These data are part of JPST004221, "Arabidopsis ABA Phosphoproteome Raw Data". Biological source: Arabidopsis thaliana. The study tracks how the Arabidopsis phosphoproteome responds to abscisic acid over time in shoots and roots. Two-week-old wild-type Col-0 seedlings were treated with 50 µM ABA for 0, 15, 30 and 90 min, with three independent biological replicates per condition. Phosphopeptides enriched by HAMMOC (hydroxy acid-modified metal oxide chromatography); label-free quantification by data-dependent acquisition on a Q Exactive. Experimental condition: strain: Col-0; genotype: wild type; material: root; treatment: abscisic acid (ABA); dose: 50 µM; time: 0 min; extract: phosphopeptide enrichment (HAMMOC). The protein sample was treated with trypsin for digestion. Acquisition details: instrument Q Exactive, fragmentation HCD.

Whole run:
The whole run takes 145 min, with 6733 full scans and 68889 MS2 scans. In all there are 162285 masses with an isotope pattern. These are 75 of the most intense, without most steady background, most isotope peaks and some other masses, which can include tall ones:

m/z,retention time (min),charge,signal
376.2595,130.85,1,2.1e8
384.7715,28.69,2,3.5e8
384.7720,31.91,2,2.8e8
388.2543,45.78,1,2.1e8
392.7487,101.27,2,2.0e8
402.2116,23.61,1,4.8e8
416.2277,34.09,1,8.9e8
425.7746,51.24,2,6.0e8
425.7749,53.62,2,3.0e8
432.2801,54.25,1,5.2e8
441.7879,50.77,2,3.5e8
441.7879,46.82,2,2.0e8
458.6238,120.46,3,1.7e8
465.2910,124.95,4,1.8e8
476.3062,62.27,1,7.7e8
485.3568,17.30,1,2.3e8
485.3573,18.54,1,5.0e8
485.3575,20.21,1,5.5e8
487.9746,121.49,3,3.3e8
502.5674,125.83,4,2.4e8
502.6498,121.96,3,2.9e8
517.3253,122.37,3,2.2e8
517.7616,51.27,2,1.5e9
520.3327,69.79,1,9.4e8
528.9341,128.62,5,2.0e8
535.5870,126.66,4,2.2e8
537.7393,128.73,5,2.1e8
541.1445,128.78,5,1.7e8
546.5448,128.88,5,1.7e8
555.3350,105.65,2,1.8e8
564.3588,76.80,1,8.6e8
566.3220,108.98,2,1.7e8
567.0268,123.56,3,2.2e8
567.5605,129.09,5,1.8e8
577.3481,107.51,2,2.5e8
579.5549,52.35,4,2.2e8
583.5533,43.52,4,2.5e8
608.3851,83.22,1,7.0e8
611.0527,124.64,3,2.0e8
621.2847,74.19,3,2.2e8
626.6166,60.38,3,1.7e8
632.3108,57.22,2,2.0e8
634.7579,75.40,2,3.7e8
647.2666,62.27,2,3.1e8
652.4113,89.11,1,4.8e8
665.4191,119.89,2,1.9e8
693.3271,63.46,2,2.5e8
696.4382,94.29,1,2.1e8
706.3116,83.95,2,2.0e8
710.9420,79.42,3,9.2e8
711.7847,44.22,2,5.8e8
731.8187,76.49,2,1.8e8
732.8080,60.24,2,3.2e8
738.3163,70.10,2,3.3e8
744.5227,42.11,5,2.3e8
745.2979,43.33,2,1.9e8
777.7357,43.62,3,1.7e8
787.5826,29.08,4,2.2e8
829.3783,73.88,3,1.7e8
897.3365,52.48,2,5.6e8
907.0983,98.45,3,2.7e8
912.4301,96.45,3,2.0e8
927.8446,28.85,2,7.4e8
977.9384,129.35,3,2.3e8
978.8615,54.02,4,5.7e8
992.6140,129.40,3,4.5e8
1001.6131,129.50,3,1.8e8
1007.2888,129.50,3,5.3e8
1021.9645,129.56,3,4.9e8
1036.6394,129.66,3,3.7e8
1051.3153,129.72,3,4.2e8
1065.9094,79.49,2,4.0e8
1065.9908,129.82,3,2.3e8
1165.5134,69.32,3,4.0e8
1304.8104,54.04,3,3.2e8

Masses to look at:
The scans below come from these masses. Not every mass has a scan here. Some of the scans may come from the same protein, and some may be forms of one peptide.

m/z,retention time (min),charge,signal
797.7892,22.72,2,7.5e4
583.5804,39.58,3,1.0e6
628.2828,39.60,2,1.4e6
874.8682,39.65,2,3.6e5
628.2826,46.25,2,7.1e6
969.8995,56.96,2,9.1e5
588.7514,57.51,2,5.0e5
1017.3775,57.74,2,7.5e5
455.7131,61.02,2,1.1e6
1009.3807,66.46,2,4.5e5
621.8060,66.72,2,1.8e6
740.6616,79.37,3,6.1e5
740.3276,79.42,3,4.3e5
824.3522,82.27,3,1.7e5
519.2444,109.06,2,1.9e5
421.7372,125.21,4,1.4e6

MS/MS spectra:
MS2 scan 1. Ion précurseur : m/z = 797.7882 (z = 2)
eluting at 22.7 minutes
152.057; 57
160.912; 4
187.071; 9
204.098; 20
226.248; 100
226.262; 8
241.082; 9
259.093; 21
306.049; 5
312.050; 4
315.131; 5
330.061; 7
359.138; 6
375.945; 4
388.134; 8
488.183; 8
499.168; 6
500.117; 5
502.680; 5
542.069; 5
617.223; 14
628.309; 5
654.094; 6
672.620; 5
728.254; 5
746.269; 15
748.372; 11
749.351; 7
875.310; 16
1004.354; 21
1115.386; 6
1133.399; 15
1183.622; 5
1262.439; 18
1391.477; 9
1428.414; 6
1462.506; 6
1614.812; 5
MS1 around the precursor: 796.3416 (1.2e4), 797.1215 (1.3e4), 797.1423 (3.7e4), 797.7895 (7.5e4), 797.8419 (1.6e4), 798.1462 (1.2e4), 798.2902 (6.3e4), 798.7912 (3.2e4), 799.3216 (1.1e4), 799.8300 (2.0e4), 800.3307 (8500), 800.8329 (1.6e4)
Annotated peaks:
ion	m/z
y2+	204.098
b3+	359.138
b4+	488.183
b5+	617.223
b6+	746.269
b7+	875.310
b8+	1004.354
b9+	1133.399
b10+	1262.439
b11+	1391.477
b12+	1462.506
y2-NH3+	187.071
y3-H2O+	315.131
b6-H2O+	728.254
b9-H2O+	1115.386
internal-EEE	388.134
Shortlist:
- PNM[Oxidation]EEEEEEEEAN: very high

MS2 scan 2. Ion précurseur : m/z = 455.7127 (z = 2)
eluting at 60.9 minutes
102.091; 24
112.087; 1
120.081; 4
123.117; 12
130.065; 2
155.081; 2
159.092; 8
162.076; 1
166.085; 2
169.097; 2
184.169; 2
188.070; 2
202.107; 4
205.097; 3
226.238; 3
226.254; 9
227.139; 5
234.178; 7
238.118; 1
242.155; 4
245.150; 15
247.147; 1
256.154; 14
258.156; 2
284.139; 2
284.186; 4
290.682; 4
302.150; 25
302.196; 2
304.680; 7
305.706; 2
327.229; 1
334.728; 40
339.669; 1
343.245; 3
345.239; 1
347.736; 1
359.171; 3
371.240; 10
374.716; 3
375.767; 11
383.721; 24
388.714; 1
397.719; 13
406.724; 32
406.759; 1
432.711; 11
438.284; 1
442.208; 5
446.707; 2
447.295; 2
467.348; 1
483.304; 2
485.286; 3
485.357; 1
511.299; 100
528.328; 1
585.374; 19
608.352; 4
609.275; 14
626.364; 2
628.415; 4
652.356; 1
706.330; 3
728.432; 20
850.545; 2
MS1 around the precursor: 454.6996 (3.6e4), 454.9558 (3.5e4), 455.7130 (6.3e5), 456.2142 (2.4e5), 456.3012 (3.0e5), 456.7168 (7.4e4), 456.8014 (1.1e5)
Annotated peaks:
ion	m/z
y1+	205.097
y2+	302.150
y3+	359.171
b2+	258.156
b3+	371.240
b5+	609.275
b6+	706.330
y2-H2O+	284.139
y4-H3PO4+	442.208
b5-H3PO4+	511.299
b5-H3PO4++	256.154
b6-H3PO4+	608.352
b6-H3PO4++	304.680
a3+	343.245
precursor-H3PO4++	406.724
precursor-H2O++	446.707
internal-GP	155.081
imm(R-NH3)	112.087
imm(W)	159.092
Shortlist:
- RTLT[Phospho]GPW: very high

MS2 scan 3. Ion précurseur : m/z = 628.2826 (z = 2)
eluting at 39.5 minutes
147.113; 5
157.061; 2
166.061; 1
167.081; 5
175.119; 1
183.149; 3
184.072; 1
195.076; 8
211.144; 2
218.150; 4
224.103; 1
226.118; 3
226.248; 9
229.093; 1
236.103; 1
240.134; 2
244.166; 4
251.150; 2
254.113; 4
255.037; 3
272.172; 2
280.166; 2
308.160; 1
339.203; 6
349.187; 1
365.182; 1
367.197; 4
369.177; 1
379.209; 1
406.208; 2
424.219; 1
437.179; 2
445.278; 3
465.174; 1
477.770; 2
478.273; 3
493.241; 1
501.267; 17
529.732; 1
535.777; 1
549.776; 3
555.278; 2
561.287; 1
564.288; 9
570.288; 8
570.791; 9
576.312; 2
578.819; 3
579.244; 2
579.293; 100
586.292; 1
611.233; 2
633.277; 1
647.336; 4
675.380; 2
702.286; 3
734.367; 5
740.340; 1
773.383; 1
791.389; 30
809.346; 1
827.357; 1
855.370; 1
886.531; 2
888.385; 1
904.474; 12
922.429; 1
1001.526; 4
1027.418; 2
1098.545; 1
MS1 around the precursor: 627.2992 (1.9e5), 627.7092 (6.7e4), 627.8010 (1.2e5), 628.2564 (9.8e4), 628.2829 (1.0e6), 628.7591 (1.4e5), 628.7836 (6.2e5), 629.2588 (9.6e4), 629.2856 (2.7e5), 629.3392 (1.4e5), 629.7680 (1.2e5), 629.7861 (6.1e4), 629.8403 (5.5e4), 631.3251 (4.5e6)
Annotated peaks:
ion	m/z
y1+	147.113
y2+	218.150
y4+	445.278
y6+	647.336
y7+	734.367
y8+	791.389
y9+	904.474
y10+	1001.526
y10++	501.267
b2+	255.037
b4+	465.174
y8-H2O+	773.383
y11-H3PO4++	535.777
b2-H3PO4+	157.061
b3-H3PO4+	254.113
b4-H3PO4+	367.197
b5-H3PO4+	424.219
b9-H3PO4+	827.357
a4+	437.179
precursor-H3PO4++	579.293
internal-PL-CO	183.149
internal-PL	211.144
Shortlist:
- SS[Phospho]PLGSSDNLAK: high

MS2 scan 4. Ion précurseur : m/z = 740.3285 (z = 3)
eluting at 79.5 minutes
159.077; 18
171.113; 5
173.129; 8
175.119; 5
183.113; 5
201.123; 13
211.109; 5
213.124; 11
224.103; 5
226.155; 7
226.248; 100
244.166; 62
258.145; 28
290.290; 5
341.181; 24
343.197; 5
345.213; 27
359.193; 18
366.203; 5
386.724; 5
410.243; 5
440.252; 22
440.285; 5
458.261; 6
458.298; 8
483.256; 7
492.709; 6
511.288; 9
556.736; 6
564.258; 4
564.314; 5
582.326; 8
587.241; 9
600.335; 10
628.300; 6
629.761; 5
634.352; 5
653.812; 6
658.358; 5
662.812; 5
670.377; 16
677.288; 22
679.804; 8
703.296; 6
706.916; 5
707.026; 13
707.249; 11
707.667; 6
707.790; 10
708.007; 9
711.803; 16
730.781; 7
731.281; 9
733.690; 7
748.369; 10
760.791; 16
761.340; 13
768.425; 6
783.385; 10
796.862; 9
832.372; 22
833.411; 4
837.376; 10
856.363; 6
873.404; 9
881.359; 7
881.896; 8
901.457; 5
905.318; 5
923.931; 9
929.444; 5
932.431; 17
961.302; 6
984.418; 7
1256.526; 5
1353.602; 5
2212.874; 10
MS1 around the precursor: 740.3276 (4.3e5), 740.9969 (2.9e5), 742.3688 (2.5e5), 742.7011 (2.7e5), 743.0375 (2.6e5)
Annotated peaks:
ion	m/z
y2+	244.166
y3+	345.213
y4+	458.298
y6+	670.377
y7+	837.376
y8+	984.418
y8++	492.709
y9++	556.736
y11+	1256.526
y12++	677.288
y13++	760.791
y16++	881.359
b2+	159.077
b3+	258.145
b4+	359.193
b5+	458.261
b7+	600.335
y2-H2O+	226.155
y4-H2O+	440.285
y12-H3PO4++	628.300
y13-H3PO4++	711.803
y14-H3PO4++	761.340
y15-H3PO4++	796.862
y16-H3PO4++	832.372
y18-H3PO4++	932.431
b4-H2O+	341.181
b5-H2O+	440.252
b6-H2O+	511.288
b7-H2O+	582.326
b9-H3PO4+	768.425
precursor-H3PO4+++	707.667
internal-VA	171.113
internal-VT-CO	173.129
internal-VT-H2O	183.113
internal-VT	201.123
internal-TVAA	343.197
precursor-H3PO4+++ isotope	708.007
Shortlist:
- TGVTVAAVS[Phospho]PGSQM[Oxidation]S[Phospho]PDLTPK: very high

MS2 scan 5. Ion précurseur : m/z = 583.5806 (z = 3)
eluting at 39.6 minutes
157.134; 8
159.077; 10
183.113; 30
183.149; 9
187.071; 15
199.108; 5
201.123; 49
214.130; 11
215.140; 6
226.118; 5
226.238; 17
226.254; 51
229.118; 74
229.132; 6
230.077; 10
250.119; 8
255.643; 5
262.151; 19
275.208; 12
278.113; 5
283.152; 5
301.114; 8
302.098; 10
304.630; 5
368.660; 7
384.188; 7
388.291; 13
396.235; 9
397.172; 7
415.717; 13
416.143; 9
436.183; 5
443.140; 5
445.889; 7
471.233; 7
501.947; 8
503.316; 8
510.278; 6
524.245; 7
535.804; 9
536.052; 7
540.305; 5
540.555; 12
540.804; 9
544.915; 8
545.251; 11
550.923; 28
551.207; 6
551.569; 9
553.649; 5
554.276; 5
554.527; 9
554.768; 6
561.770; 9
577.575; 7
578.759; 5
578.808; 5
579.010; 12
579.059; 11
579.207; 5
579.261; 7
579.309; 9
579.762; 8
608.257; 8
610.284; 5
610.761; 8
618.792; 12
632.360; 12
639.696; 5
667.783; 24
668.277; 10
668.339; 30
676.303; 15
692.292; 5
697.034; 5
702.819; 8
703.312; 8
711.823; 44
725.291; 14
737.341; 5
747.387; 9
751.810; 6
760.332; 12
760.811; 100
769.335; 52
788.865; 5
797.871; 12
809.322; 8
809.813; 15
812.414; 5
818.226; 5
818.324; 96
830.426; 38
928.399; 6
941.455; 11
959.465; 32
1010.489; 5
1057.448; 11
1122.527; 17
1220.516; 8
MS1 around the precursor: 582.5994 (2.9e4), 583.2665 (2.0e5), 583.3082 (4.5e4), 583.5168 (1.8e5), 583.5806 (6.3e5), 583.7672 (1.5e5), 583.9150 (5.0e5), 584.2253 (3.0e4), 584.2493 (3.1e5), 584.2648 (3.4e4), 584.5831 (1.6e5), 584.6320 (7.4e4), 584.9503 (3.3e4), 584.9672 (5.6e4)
Annotated peaks:
ion	m/z
y2+	275.208
y3+	388.291
y4+	503.316
y5+	632.360
y6+	747.387
y7+	928.399
y8+	1057.448
y9+	1220.516
y9++	610.761
y10++	667.783
y11++	725.291
y12++	760.811
y13++	818.324
b2+	229.118
b6+	692.292
y7-H3PO4+	830.426
y7-H3PO4++	415.717
y8-H3PO4+	959.465
y9-H3PO4+	1122.527
y9-H3PO4++	561.770
y10-H3PO4++	618.792
y11-H3PO4++	676.303
y12-H3PO4++	711.823
y12-H2O++	751.810
y13-H3PO4++	769.335
y13-H2O++	809.322
y13-NH3++	809.813
b4-H2O+	397.172
a2+	201.123
precursor-H3PO4+++	550.923
precursor-H2O+++	577.575
internal-DA-CO	159.077
internal-DA	187.071
internal-DN	230.077
internal-NY-CO	250.119
internal-NY	278.113
internal-ADN	301.114
internal-DAD	302.098
internal-DADN	416.143
Shortlist:
- LDADNYET[Phospho]DEDLKK: very high

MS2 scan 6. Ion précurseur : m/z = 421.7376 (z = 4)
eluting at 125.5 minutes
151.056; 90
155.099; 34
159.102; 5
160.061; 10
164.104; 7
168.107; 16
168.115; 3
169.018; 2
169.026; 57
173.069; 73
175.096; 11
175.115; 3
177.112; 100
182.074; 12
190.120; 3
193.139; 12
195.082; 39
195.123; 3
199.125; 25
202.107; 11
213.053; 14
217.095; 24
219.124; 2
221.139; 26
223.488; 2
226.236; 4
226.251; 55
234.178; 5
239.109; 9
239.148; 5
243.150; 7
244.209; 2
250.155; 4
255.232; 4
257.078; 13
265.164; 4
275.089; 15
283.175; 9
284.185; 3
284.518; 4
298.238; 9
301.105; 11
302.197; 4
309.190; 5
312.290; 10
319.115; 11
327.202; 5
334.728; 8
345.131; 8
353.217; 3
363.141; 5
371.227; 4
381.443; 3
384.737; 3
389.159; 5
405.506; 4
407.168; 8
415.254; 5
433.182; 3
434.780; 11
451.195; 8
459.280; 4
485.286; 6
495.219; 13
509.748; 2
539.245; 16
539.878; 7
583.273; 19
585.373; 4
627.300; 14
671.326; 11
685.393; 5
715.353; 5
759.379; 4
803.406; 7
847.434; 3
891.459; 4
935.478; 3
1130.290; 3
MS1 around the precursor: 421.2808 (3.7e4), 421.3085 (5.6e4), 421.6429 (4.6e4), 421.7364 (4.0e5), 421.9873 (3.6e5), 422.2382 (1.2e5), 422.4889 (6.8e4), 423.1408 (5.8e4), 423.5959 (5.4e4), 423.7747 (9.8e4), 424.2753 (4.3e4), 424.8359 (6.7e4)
Annotated peaks: no ion series assigned
Shortlist: no confident match

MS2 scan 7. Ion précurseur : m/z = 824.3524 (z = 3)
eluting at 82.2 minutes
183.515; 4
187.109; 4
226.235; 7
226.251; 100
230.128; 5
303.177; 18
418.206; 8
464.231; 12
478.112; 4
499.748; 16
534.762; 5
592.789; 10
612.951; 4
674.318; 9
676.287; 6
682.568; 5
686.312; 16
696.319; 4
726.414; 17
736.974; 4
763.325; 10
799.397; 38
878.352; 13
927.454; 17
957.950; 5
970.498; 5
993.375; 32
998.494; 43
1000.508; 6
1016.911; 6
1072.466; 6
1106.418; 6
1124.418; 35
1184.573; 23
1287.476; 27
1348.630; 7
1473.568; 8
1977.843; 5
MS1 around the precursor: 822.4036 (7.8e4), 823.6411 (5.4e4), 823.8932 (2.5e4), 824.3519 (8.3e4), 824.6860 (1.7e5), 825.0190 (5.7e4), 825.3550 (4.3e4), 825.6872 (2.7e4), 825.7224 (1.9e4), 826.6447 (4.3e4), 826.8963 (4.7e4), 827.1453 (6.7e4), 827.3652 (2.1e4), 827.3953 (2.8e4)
Annotated peaks:
ion	m/z
y2+	303.177
y3+	418.206
y5+	676.287
y6+	763.325
y7+	878.352
y8+	993.375
y9+	1124.418
y10+	1287.476
y11+	1473.568
b6+	686.312
b7+	799.397
b8+	927.454
b8++	464.231
b9+	998.494
b9++	499.748
b10+	1184.573
b10++	592.789
b11++	674.318
y9-H2O+	1106.418
a9+	970.498
Shortlist:
- DGREEVIQAWYMDDSEEDQR: very high

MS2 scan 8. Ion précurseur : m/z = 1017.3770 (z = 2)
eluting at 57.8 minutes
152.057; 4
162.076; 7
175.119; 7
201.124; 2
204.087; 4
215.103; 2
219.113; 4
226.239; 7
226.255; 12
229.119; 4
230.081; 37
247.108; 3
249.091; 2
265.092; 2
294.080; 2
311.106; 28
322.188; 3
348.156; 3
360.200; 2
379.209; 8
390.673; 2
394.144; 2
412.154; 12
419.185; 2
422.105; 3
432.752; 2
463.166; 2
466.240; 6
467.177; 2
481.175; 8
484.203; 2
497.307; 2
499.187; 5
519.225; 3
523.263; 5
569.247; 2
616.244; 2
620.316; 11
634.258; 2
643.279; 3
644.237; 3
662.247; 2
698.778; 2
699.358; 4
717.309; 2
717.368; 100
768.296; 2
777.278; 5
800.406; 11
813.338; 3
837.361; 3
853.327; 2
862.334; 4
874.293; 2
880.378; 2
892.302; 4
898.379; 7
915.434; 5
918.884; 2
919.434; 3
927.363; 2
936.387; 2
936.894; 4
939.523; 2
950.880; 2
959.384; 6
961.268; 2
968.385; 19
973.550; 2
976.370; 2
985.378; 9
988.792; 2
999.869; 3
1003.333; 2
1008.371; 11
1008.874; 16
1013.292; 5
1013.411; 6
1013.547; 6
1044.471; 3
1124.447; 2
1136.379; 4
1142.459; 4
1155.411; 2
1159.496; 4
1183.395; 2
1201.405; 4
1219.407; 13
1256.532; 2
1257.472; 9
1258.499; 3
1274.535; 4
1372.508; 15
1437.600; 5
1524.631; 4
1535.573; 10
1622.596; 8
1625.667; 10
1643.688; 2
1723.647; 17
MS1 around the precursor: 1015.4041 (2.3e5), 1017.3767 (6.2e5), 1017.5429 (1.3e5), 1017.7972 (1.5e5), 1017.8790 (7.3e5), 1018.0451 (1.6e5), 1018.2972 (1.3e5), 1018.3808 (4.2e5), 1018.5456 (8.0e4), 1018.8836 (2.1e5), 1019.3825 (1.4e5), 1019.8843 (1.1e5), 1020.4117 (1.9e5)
Annotated peaks:
ion	m/z
y1+	175.119
y2+	322.188
y3+	379.209
y4+	466.240
y5+	523.263
y6+	620.316
y7+	717.368
y8+	898.379
y9+	1013.411
y10+	1142.459
y11+	1257.472
y12+	1372.508
y13+	1535.573
y13++	768.296
y14+	1622.596
y15+	1723.647
y15++	862.334
b2+	311.106
b3+	412.154
b4+	499.187
b5+	662.247
b6+	777.278
b7+	892.302
b9+	1136.379
y7-H2O+	699.358
y8-H3PO4+	800.406
y8-H2O+	880.378
y9-H3PO4+	915.434
y10-H3PO4+	1044.471
y10-H2O+	1124.447
y11-H3PO4+	1159.496
y12-H3PO4+	1274.535
y13-H3PO4+	1437.600
y14-H3PO4+	1524.631
y15-H3PO4+	1625.667
y15-H3PO4++	813.338
y15-H2O++	853.327
b2-CH4SO+	247.108
b3-CH4SO+	348.156
b3-H2O+	394.144
b4-H2O+	481.175
b5-H2O+	644.237
b7-H2O+	874.293
b8-H2O+	1003.333
b10-H3PO4+	1219.407
a5+	634.258
precursor-H3PO4++	968.385
precursor-CH4SO++	985.378
precursor-H2O++	1008.371
precursor-NH3++	1008.874
internal-M[Oxidation]T	249.091
internal-TSYD	467.177
Shortlist:
- YM[Oxidation]TSYDDEDT[Phospho]PPGSGFR: very high

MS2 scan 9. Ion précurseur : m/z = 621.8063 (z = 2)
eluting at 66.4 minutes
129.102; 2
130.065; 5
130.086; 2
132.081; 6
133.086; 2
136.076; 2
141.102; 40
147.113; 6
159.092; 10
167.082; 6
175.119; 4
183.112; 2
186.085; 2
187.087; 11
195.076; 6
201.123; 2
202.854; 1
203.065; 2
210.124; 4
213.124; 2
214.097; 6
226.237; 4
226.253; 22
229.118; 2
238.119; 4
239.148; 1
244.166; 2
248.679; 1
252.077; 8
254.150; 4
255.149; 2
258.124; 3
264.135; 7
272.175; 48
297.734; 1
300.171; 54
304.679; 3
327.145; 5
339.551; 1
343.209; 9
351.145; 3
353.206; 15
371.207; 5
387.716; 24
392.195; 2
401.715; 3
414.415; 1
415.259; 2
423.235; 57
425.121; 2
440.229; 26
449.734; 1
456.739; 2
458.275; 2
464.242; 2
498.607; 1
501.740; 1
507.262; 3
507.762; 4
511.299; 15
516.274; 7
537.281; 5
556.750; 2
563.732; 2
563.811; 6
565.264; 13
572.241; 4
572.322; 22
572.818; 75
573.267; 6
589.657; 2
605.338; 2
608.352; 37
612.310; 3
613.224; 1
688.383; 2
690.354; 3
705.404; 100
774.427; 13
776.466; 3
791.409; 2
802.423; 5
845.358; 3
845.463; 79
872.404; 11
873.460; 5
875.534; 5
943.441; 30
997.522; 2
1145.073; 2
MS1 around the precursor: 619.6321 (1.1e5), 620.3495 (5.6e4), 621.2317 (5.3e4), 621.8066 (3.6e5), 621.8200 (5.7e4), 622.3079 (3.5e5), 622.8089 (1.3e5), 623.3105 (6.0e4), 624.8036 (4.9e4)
Annotated peaks:
ion	m/z
y1+	175.119
y2+	272.175
y3+	343.209
y5+	511.299
y6+	608.352
y6++	304.679
y7+	705.404
y7++	353.206
y8+	872.404
y9+	943.441
y10++	565.264
b2+	300.171
b3+	371.207
y2-NH3+	255.149
y7-NH3+	688.383
y8-H3PO4+	774.427
y8-H3PO4++	387.716
y9-H3PO4+	845.463
y9-H3PO4++	423.235
y10-H3PO4++	516.274
y10-NH3++	556.750
b4-H3PO4+	440.229
b5-H3PO4+	537.281
b8-H3PO4+	802.423
b9-H3PO4+	873.460
precursor-H3PO4++	572.818
internal-WA	258.124
internal-WAS[Phospho]	425.121
imm(W)	159.092
Shortlist:
- LWAS[Phospho]PPPAAPR: very high

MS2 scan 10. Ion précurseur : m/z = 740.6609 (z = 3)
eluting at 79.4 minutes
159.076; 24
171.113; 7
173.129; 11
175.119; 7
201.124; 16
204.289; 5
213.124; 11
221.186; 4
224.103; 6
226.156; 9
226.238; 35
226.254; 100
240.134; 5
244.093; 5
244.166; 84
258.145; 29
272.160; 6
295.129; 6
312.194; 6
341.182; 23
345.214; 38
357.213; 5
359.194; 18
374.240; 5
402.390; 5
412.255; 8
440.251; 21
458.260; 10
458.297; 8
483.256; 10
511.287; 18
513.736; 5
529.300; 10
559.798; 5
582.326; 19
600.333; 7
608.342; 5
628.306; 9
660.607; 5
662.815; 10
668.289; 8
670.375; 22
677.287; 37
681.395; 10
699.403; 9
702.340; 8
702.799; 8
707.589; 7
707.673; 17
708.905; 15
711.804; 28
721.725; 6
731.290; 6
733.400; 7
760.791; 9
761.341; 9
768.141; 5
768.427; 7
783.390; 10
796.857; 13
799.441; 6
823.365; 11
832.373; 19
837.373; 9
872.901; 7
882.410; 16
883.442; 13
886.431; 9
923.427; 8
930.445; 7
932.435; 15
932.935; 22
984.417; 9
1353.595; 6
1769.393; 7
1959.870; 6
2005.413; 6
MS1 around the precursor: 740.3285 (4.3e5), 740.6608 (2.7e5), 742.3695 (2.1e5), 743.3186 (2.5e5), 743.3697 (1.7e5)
Annotated peaks:
ion	m/z
y2+	244.166
y3+	345.214
y4+	458.297
y6+	670.375
y7+	837.373
y8+	984.417
y12+	1353.595
y12++	677.287
y13++	760.791
b2+	159.076
b3+	258.145
b4+	359.194
b5+	458.260
b6+	529.300
b7+	600.333
b8+	699.403
y2-H2O+	226.156
y8-H3PO4+	886.431
y12-H3PO4++	628.306
y12-H2O++	668.289
y13-H3PO4++	711.804
y14-H3PO4++	761.341
y15-H3PO4++	796.857
y16-H3PO4++	832.373
y18-H3PO4++	932.435
b3-H2O+	240.134
b4-H2O+	341.182
b5-H2O+	440.251
b6-H2O+	511.287
b7-H2O+	582.326
b8-H2O+	681.395
b9-H3PO4+	768.427
precursor-H3PO4+++	707.673
internal-VA	171.113
internal-VT-CO	173.129
internal-VT	201.124
internal-TVA	272.160
internal-LTP	312.194
internal-GVTV	357.213
y18-H3PO4++ isotope	932.935
Shortlist:
- TGVTVAAVS[Phospho]PGSQM[Oxidation]S[Phospho]PDLTPK isolated at M+1: very high

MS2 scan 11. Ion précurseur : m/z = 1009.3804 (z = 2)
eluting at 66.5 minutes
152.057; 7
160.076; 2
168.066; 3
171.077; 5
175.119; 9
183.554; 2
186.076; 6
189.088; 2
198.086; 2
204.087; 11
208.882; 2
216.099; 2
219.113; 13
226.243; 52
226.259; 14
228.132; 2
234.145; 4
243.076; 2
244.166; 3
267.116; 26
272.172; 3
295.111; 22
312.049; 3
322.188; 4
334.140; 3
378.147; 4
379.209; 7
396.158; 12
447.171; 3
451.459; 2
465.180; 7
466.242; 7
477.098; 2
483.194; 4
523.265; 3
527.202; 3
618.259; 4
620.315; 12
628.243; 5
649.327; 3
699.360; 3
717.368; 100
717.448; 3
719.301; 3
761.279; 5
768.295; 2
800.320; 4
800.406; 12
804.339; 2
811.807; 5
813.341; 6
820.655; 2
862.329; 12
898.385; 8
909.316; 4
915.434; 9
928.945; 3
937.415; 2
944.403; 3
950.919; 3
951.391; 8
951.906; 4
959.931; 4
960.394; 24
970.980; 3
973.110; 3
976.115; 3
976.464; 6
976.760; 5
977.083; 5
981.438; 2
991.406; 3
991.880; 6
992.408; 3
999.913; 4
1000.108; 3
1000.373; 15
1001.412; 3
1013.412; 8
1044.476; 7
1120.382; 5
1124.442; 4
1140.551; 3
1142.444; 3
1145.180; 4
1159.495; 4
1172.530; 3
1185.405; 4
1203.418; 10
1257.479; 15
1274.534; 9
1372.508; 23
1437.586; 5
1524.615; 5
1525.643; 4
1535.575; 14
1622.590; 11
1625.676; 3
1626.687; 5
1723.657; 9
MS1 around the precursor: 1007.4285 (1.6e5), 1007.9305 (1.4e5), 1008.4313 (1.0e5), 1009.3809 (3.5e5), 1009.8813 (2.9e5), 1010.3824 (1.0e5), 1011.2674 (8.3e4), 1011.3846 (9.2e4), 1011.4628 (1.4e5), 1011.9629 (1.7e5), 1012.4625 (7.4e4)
Against scan 8, this peptide measures about 15.99 Da lighter. Recurring here: that scan's y10+, y11+, y12+, y13+, y13++, y14+, y15+ and y15++. Moved by the same mass: scan 8's b2+ to 295.111, b3+ to 396.158, b4+ to 483.194, b6+ to 761.279, b9+ to 1120.382.
Annotated peaks:
ion	m/z
y1+	175.119
y2+	322.188
y3+	379.209
y4+	466.242
y5+	523.265
y6+	620.315
y7+	717.368
y8+	898.385
y9+	1013.412
y10+	1142.444
y11+	1257.479
y12+	1372.508
y13+	1535.575
y13++	768.295
y14+	1622.590
y14++	811.807
y15+	1723.657
y15++	862.329
b2+	295.111
b3+	396.158
b4+	483.194
b6+	761.279
b9+	1120.382
y7-H2O+	699.360
y8-H3PO4+	800.406
y9-H3PO4+	915.434
y10-H3PO4+	1044.476
y10-H2O+	1124.442
y11-H3PO4+	1159.495
y12-H3PO4+	1274.534
y13-H3PO4+	1437.586
y13-H3PO4++	719.301
y14-H3PO4+	1524.615
y15-H3PO4+	1625.676
y15-H3PO4++	813.341
b3-H2O+	378.147
b4-H2O+	465.180
b5-H2O+	628.243
b10-H3PO4+	1203.418
a2+	267.116
precursor-H3PO4++	960.394
precursor-H2O++	1000.373
internal-TS-H2O	171.077
internal-TS	189.088
y15-H3PO4+ isotope	1626.687
Shortlist:
- YMTSYDDEDT[Phospho]PPGSGFR: very high

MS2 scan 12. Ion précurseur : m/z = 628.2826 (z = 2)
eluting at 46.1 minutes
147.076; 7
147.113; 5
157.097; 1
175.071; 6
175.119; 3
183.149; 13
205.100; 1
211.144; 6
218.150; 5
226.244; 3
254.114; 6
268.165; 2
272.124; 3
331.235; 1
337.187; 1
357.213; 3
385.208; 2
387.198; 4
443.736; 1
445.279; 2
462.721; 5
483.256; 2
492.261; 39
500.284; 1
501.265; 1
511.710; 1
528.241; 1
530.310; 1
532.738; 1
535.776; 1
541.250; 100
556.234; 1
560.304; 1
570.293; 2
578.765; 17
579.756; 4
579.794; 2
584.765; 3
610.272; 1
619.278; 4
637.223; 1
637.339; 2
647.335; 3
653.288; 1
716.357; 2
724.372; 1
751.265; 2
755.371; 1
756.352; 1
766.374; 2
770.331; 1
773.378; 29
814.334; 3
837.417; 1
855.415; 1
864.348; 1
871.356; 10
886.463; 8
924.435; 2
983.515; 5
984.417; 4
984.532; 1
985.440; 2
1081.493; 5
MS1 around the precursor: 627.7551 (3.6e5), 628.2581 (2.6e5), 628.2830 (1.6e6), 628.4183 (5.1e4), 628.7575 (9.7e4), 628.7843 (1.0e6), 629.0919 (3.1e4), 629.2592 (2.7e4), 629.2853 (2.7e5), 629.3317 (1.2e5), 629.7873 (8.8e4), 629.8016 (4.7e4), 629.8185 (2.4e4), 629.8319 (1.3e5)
The same precursor as scan 3, but 7 min later. A modification may sit on another residue here, which would move the fragments between the two sites. Recurring here: scan 3's y1+, y2+, y4+ and y6+.
Annotated peaks:
ion	m/z
y1+	147.113
y2+	218.150
y3+	331.235
y4+	445.279
y5+	560.304
y6+	647.335
y7+	814.334
y8+	871.356
y10+	1081.493
y10++	541.250
y11++	584.765
b2+	175.071
b3+	272.124
b4+	385.208
y7-H3PO4+	716.357
y8-H3PO4+	773.378
y9-H3PO4+	886.463
y9-H3PO4++	443.736
y10-H3PO4+	983.515
y10-H3PO4++	492.261
y10-NH3++	532.738
y11-H3PO4++	535.776
b3-H2O+	254.114
a2+	147.076
a4+	357.213
precursor-H2O++	619.278
internal-PL-CO	183.149
internal-PL	211.144
internal-PLG	268.165
internal-PLGS[Phospho]SD	637.223
Shortlist:
- SSPLGS[Phospho]SDNLAK: high

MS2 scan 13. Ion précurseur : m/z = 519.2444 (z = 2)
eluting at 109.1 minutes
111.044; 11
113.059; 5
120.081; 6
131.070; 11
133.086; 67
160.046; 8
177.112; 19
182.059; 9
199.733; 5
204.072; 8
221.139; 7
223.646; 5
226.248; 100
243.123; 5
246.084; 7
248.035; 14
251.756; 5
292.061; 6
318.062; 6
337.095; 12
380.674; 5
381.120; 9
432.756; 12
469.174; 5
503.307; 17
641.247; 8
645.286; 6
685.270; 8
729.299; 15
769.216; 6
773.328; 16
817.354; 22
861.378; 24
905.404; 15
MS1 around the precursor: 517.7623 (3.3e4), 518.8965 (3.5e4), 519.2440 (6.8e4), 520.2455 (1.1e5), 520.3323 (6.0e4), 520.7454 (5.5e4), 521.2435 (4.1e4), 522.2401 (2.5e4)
Annotated peaks: no ion series assigned
Shortlist: none found

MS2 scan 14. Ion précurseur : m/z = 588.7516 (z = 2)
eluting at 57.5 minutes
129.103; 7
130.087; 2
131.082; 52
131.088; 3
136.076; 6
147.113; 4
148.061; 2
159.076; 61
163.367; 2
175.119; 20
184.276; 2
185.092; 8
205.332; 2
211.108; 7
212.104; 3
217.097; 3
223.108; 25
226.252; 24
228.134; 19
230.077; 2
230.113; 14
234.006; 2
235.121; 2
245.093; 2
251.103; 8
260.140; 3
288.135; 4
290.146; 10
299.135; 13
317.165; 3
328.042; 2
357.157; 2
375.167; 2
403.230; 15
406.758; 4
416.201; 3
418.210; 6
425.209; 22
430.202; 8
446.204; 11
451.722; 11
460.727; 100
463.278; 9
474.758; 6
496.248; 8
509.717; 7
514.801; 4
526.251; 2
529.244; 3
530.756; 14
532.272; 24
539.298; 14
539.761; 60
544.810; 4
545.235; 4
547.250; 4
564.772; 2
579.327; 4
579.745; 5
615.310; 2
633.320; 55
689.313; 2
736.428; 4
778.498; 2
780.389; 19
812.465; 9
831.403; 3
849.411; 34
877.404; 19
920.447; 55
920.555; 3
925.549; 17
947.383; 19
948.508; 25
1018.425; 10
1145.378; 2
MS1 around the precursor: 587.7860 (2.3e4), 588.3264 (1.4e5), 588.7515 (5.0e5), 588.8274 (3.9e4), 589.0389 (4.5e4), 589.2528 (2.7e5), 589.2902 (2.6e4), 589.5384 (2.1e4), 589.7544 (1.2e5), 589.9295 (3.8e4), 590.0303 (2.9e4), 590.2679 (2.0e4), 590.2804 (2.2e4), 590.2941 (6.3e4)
Annotated peaks:
ion	m/z
y1+	175.119
y2+	290.146
y3+	403.230
y4+	532.272
y5+	633.320
y5++	317.165
y6+	780.389
y7+	947.383
y8+	1018.425
y8++	509.717
y9++	545.235
b2+	159.076
b3+	230.113
y5-H2O+	615.310
y7-H3PO4+	849.411
y7-H3PO4++	425.209
y8-H3PO4+	920.447
y8-H3PO4++	460.727
y9-H3PO4++	496.248
b3-H2O+	212.104
b4-H3PO4+	299.135
b5-H3PO4+	446.204
b6-H3PO4+	547.250
a2+	131.082
precursor-H3PO4++	539.761
precursor-H2O++	579.745
Shortlist:
- SAAS[Phospho]FTELDR: very high

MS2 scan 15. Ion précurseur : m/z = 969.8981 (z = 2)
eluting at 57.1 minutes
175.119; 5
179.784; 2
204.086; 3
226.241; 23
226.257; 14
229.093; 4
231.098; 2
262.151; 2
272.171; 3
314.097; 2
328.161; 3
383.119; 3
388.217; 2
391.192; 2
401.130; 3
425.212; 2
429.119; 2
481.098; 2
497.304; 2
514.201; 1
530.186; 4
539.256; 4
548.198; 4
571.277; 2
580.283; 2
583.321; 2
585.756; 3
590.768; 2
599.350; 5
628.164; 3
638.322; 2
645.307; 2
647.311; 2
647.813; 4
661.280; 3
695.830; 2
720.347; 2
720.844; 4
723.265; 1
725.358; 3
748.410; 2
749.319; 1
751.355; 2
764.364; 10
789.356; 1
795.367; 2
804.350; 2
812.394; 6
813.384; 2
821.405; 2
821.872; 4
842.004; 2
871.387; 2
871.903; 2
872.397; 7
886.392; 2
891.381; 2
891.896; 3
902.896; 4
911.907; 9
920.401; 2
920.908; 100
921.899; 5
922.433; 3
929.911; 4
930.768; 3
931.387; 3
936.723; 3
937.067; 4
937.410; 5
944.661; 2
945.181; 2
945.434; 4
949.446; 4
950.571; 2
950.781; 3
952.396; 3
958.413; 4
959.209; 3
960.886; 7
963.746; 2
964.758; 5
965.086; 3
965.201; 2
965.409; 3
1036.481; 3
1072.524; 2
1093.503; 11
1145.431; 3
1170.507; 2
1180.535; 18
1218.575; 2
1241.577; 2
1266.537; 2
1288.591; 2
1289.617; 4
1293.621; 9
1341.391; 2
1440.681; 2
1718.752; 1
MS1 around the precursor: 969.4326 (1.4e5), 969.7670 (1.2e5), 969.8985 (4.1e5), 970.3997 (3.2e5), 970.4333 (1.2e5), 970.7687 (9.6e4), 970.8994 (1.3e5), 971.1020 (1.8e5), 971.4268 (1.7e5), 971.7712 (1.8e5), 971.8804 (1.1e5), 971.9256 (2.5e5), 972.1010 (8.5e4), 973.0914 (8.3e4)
Annotated peaks:
ion	m/z
y1+	175.119
y2+	262.151
y3+	425.212
y4+	539.256
y5+	638.322
y6+	725.358
y7+	812.394
y8+	949.446
y9+	1036.481
y10+	1093.503
y11+	1180.535
y11++	590.768
y12+	1293.621
y12++	647.311
y13+	1440.681
y13++	720.844
y14++	764.364
y15++	821.872
y16++	886.392
y7-NH3+	795.367
b3-H3PO4+	314.097
b4-H3PO4+	401.130
b4-H2O+	481.098
b5-H3PO4+	548.198
b5-H2O+	628.164
b6-H3PO4+	661.280
precursor-H3PO4++	920.908
precursor-H2O++	960.886
y12++ isotope	647.813
Shortlist:
- S[Phospho]EDSFLSGSHSSVNYSR: very high

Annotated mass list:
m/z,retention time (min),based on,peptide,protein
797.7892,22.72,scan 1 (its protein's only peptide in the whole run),PNM[Oxidation]EEEEEEEEAN,VIP6 (rests on one peptide)
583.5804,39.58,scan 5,LDADNYET[Phospho]DEDLKK,ARD2 (or a close relative)
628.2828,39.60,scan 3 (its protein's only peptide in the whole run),SS[Phospho]PLGSSDNLAK,Major facilitator superfamily protein (Q9M8M1) (rests on one peptide)
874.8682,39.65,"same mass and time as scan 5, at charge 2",LDADNYET[Phospho]DEDLKK,ARD2 (or a close relative)
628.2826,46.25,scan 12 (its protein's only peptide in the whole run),SSPLGS[Phospho]SDNLAK,Major facilitator superfamily protein (Q9M8M1) (rests on one peptide)
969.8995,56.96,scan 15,S[Phospho]EDSFLSGSHSSVNYSR,HEN4
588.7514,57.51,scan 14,SAAS[Phospho]FTELDR,NHX6
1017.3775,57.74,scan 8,YM[Oxidation]TSYDDEDT[Phospho]PPGSGFR,NHX6
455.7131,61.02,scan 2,RTLT[Phospho]GPW,ABF3 (or a close relative)
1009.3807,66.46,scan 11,YMTSYDDEDT[Phospho]PPGSGFR,NHX6
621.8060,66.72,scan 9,LWAS[Phospho]PPPAAPR,HEN4
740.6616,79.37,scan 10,TGVTVAAVS[Phospho]PGSQM[Oxidation]S[Phospho]PDLTPK isolated at M+1,ABF3
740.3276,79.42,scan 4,TGVTVAAVS[Phospho]PGSQM[Oxidation]S[Phospho]PDLTPK,ABF3
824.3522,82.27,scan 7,DGREEVIQAWYMDDSEEDQR,ARD2 (or a close relative)
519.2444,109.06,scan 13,unknown,-
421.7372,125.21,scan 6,unknown,-

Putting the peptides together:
- Scans 2, 4 and 10: 2 peptides of ABSCISIC ACID-INSENSITIVE 5-like protein 6 (ABF3, Q9M7Q3). These scans cover residues 324-344 and 448-454 of its 454 residues. 1 of the peptides could also come from a close relative.
- Scans 5 and 7: 2 peptides of Acireductone dioxygenase 2 (ARD2, Q8GXE2). These scans cover residues 7-26 and 52-65 of its 192 residues. Each could also come from a close relative.
- Scans 8, 11 and 14: 2 peptides of Sodium/hydrogen exchanger 6 (NHX6, Q8RWU6). These scans cover residues 461-477 and 486-495 of its 535 residues.
- Scans 9 and 15: 2 peptides of KH domain-containing protein HEN4 (HEN4, F4KDN0). These scans cover residues 670-686 and 736-746 of its 857 residues.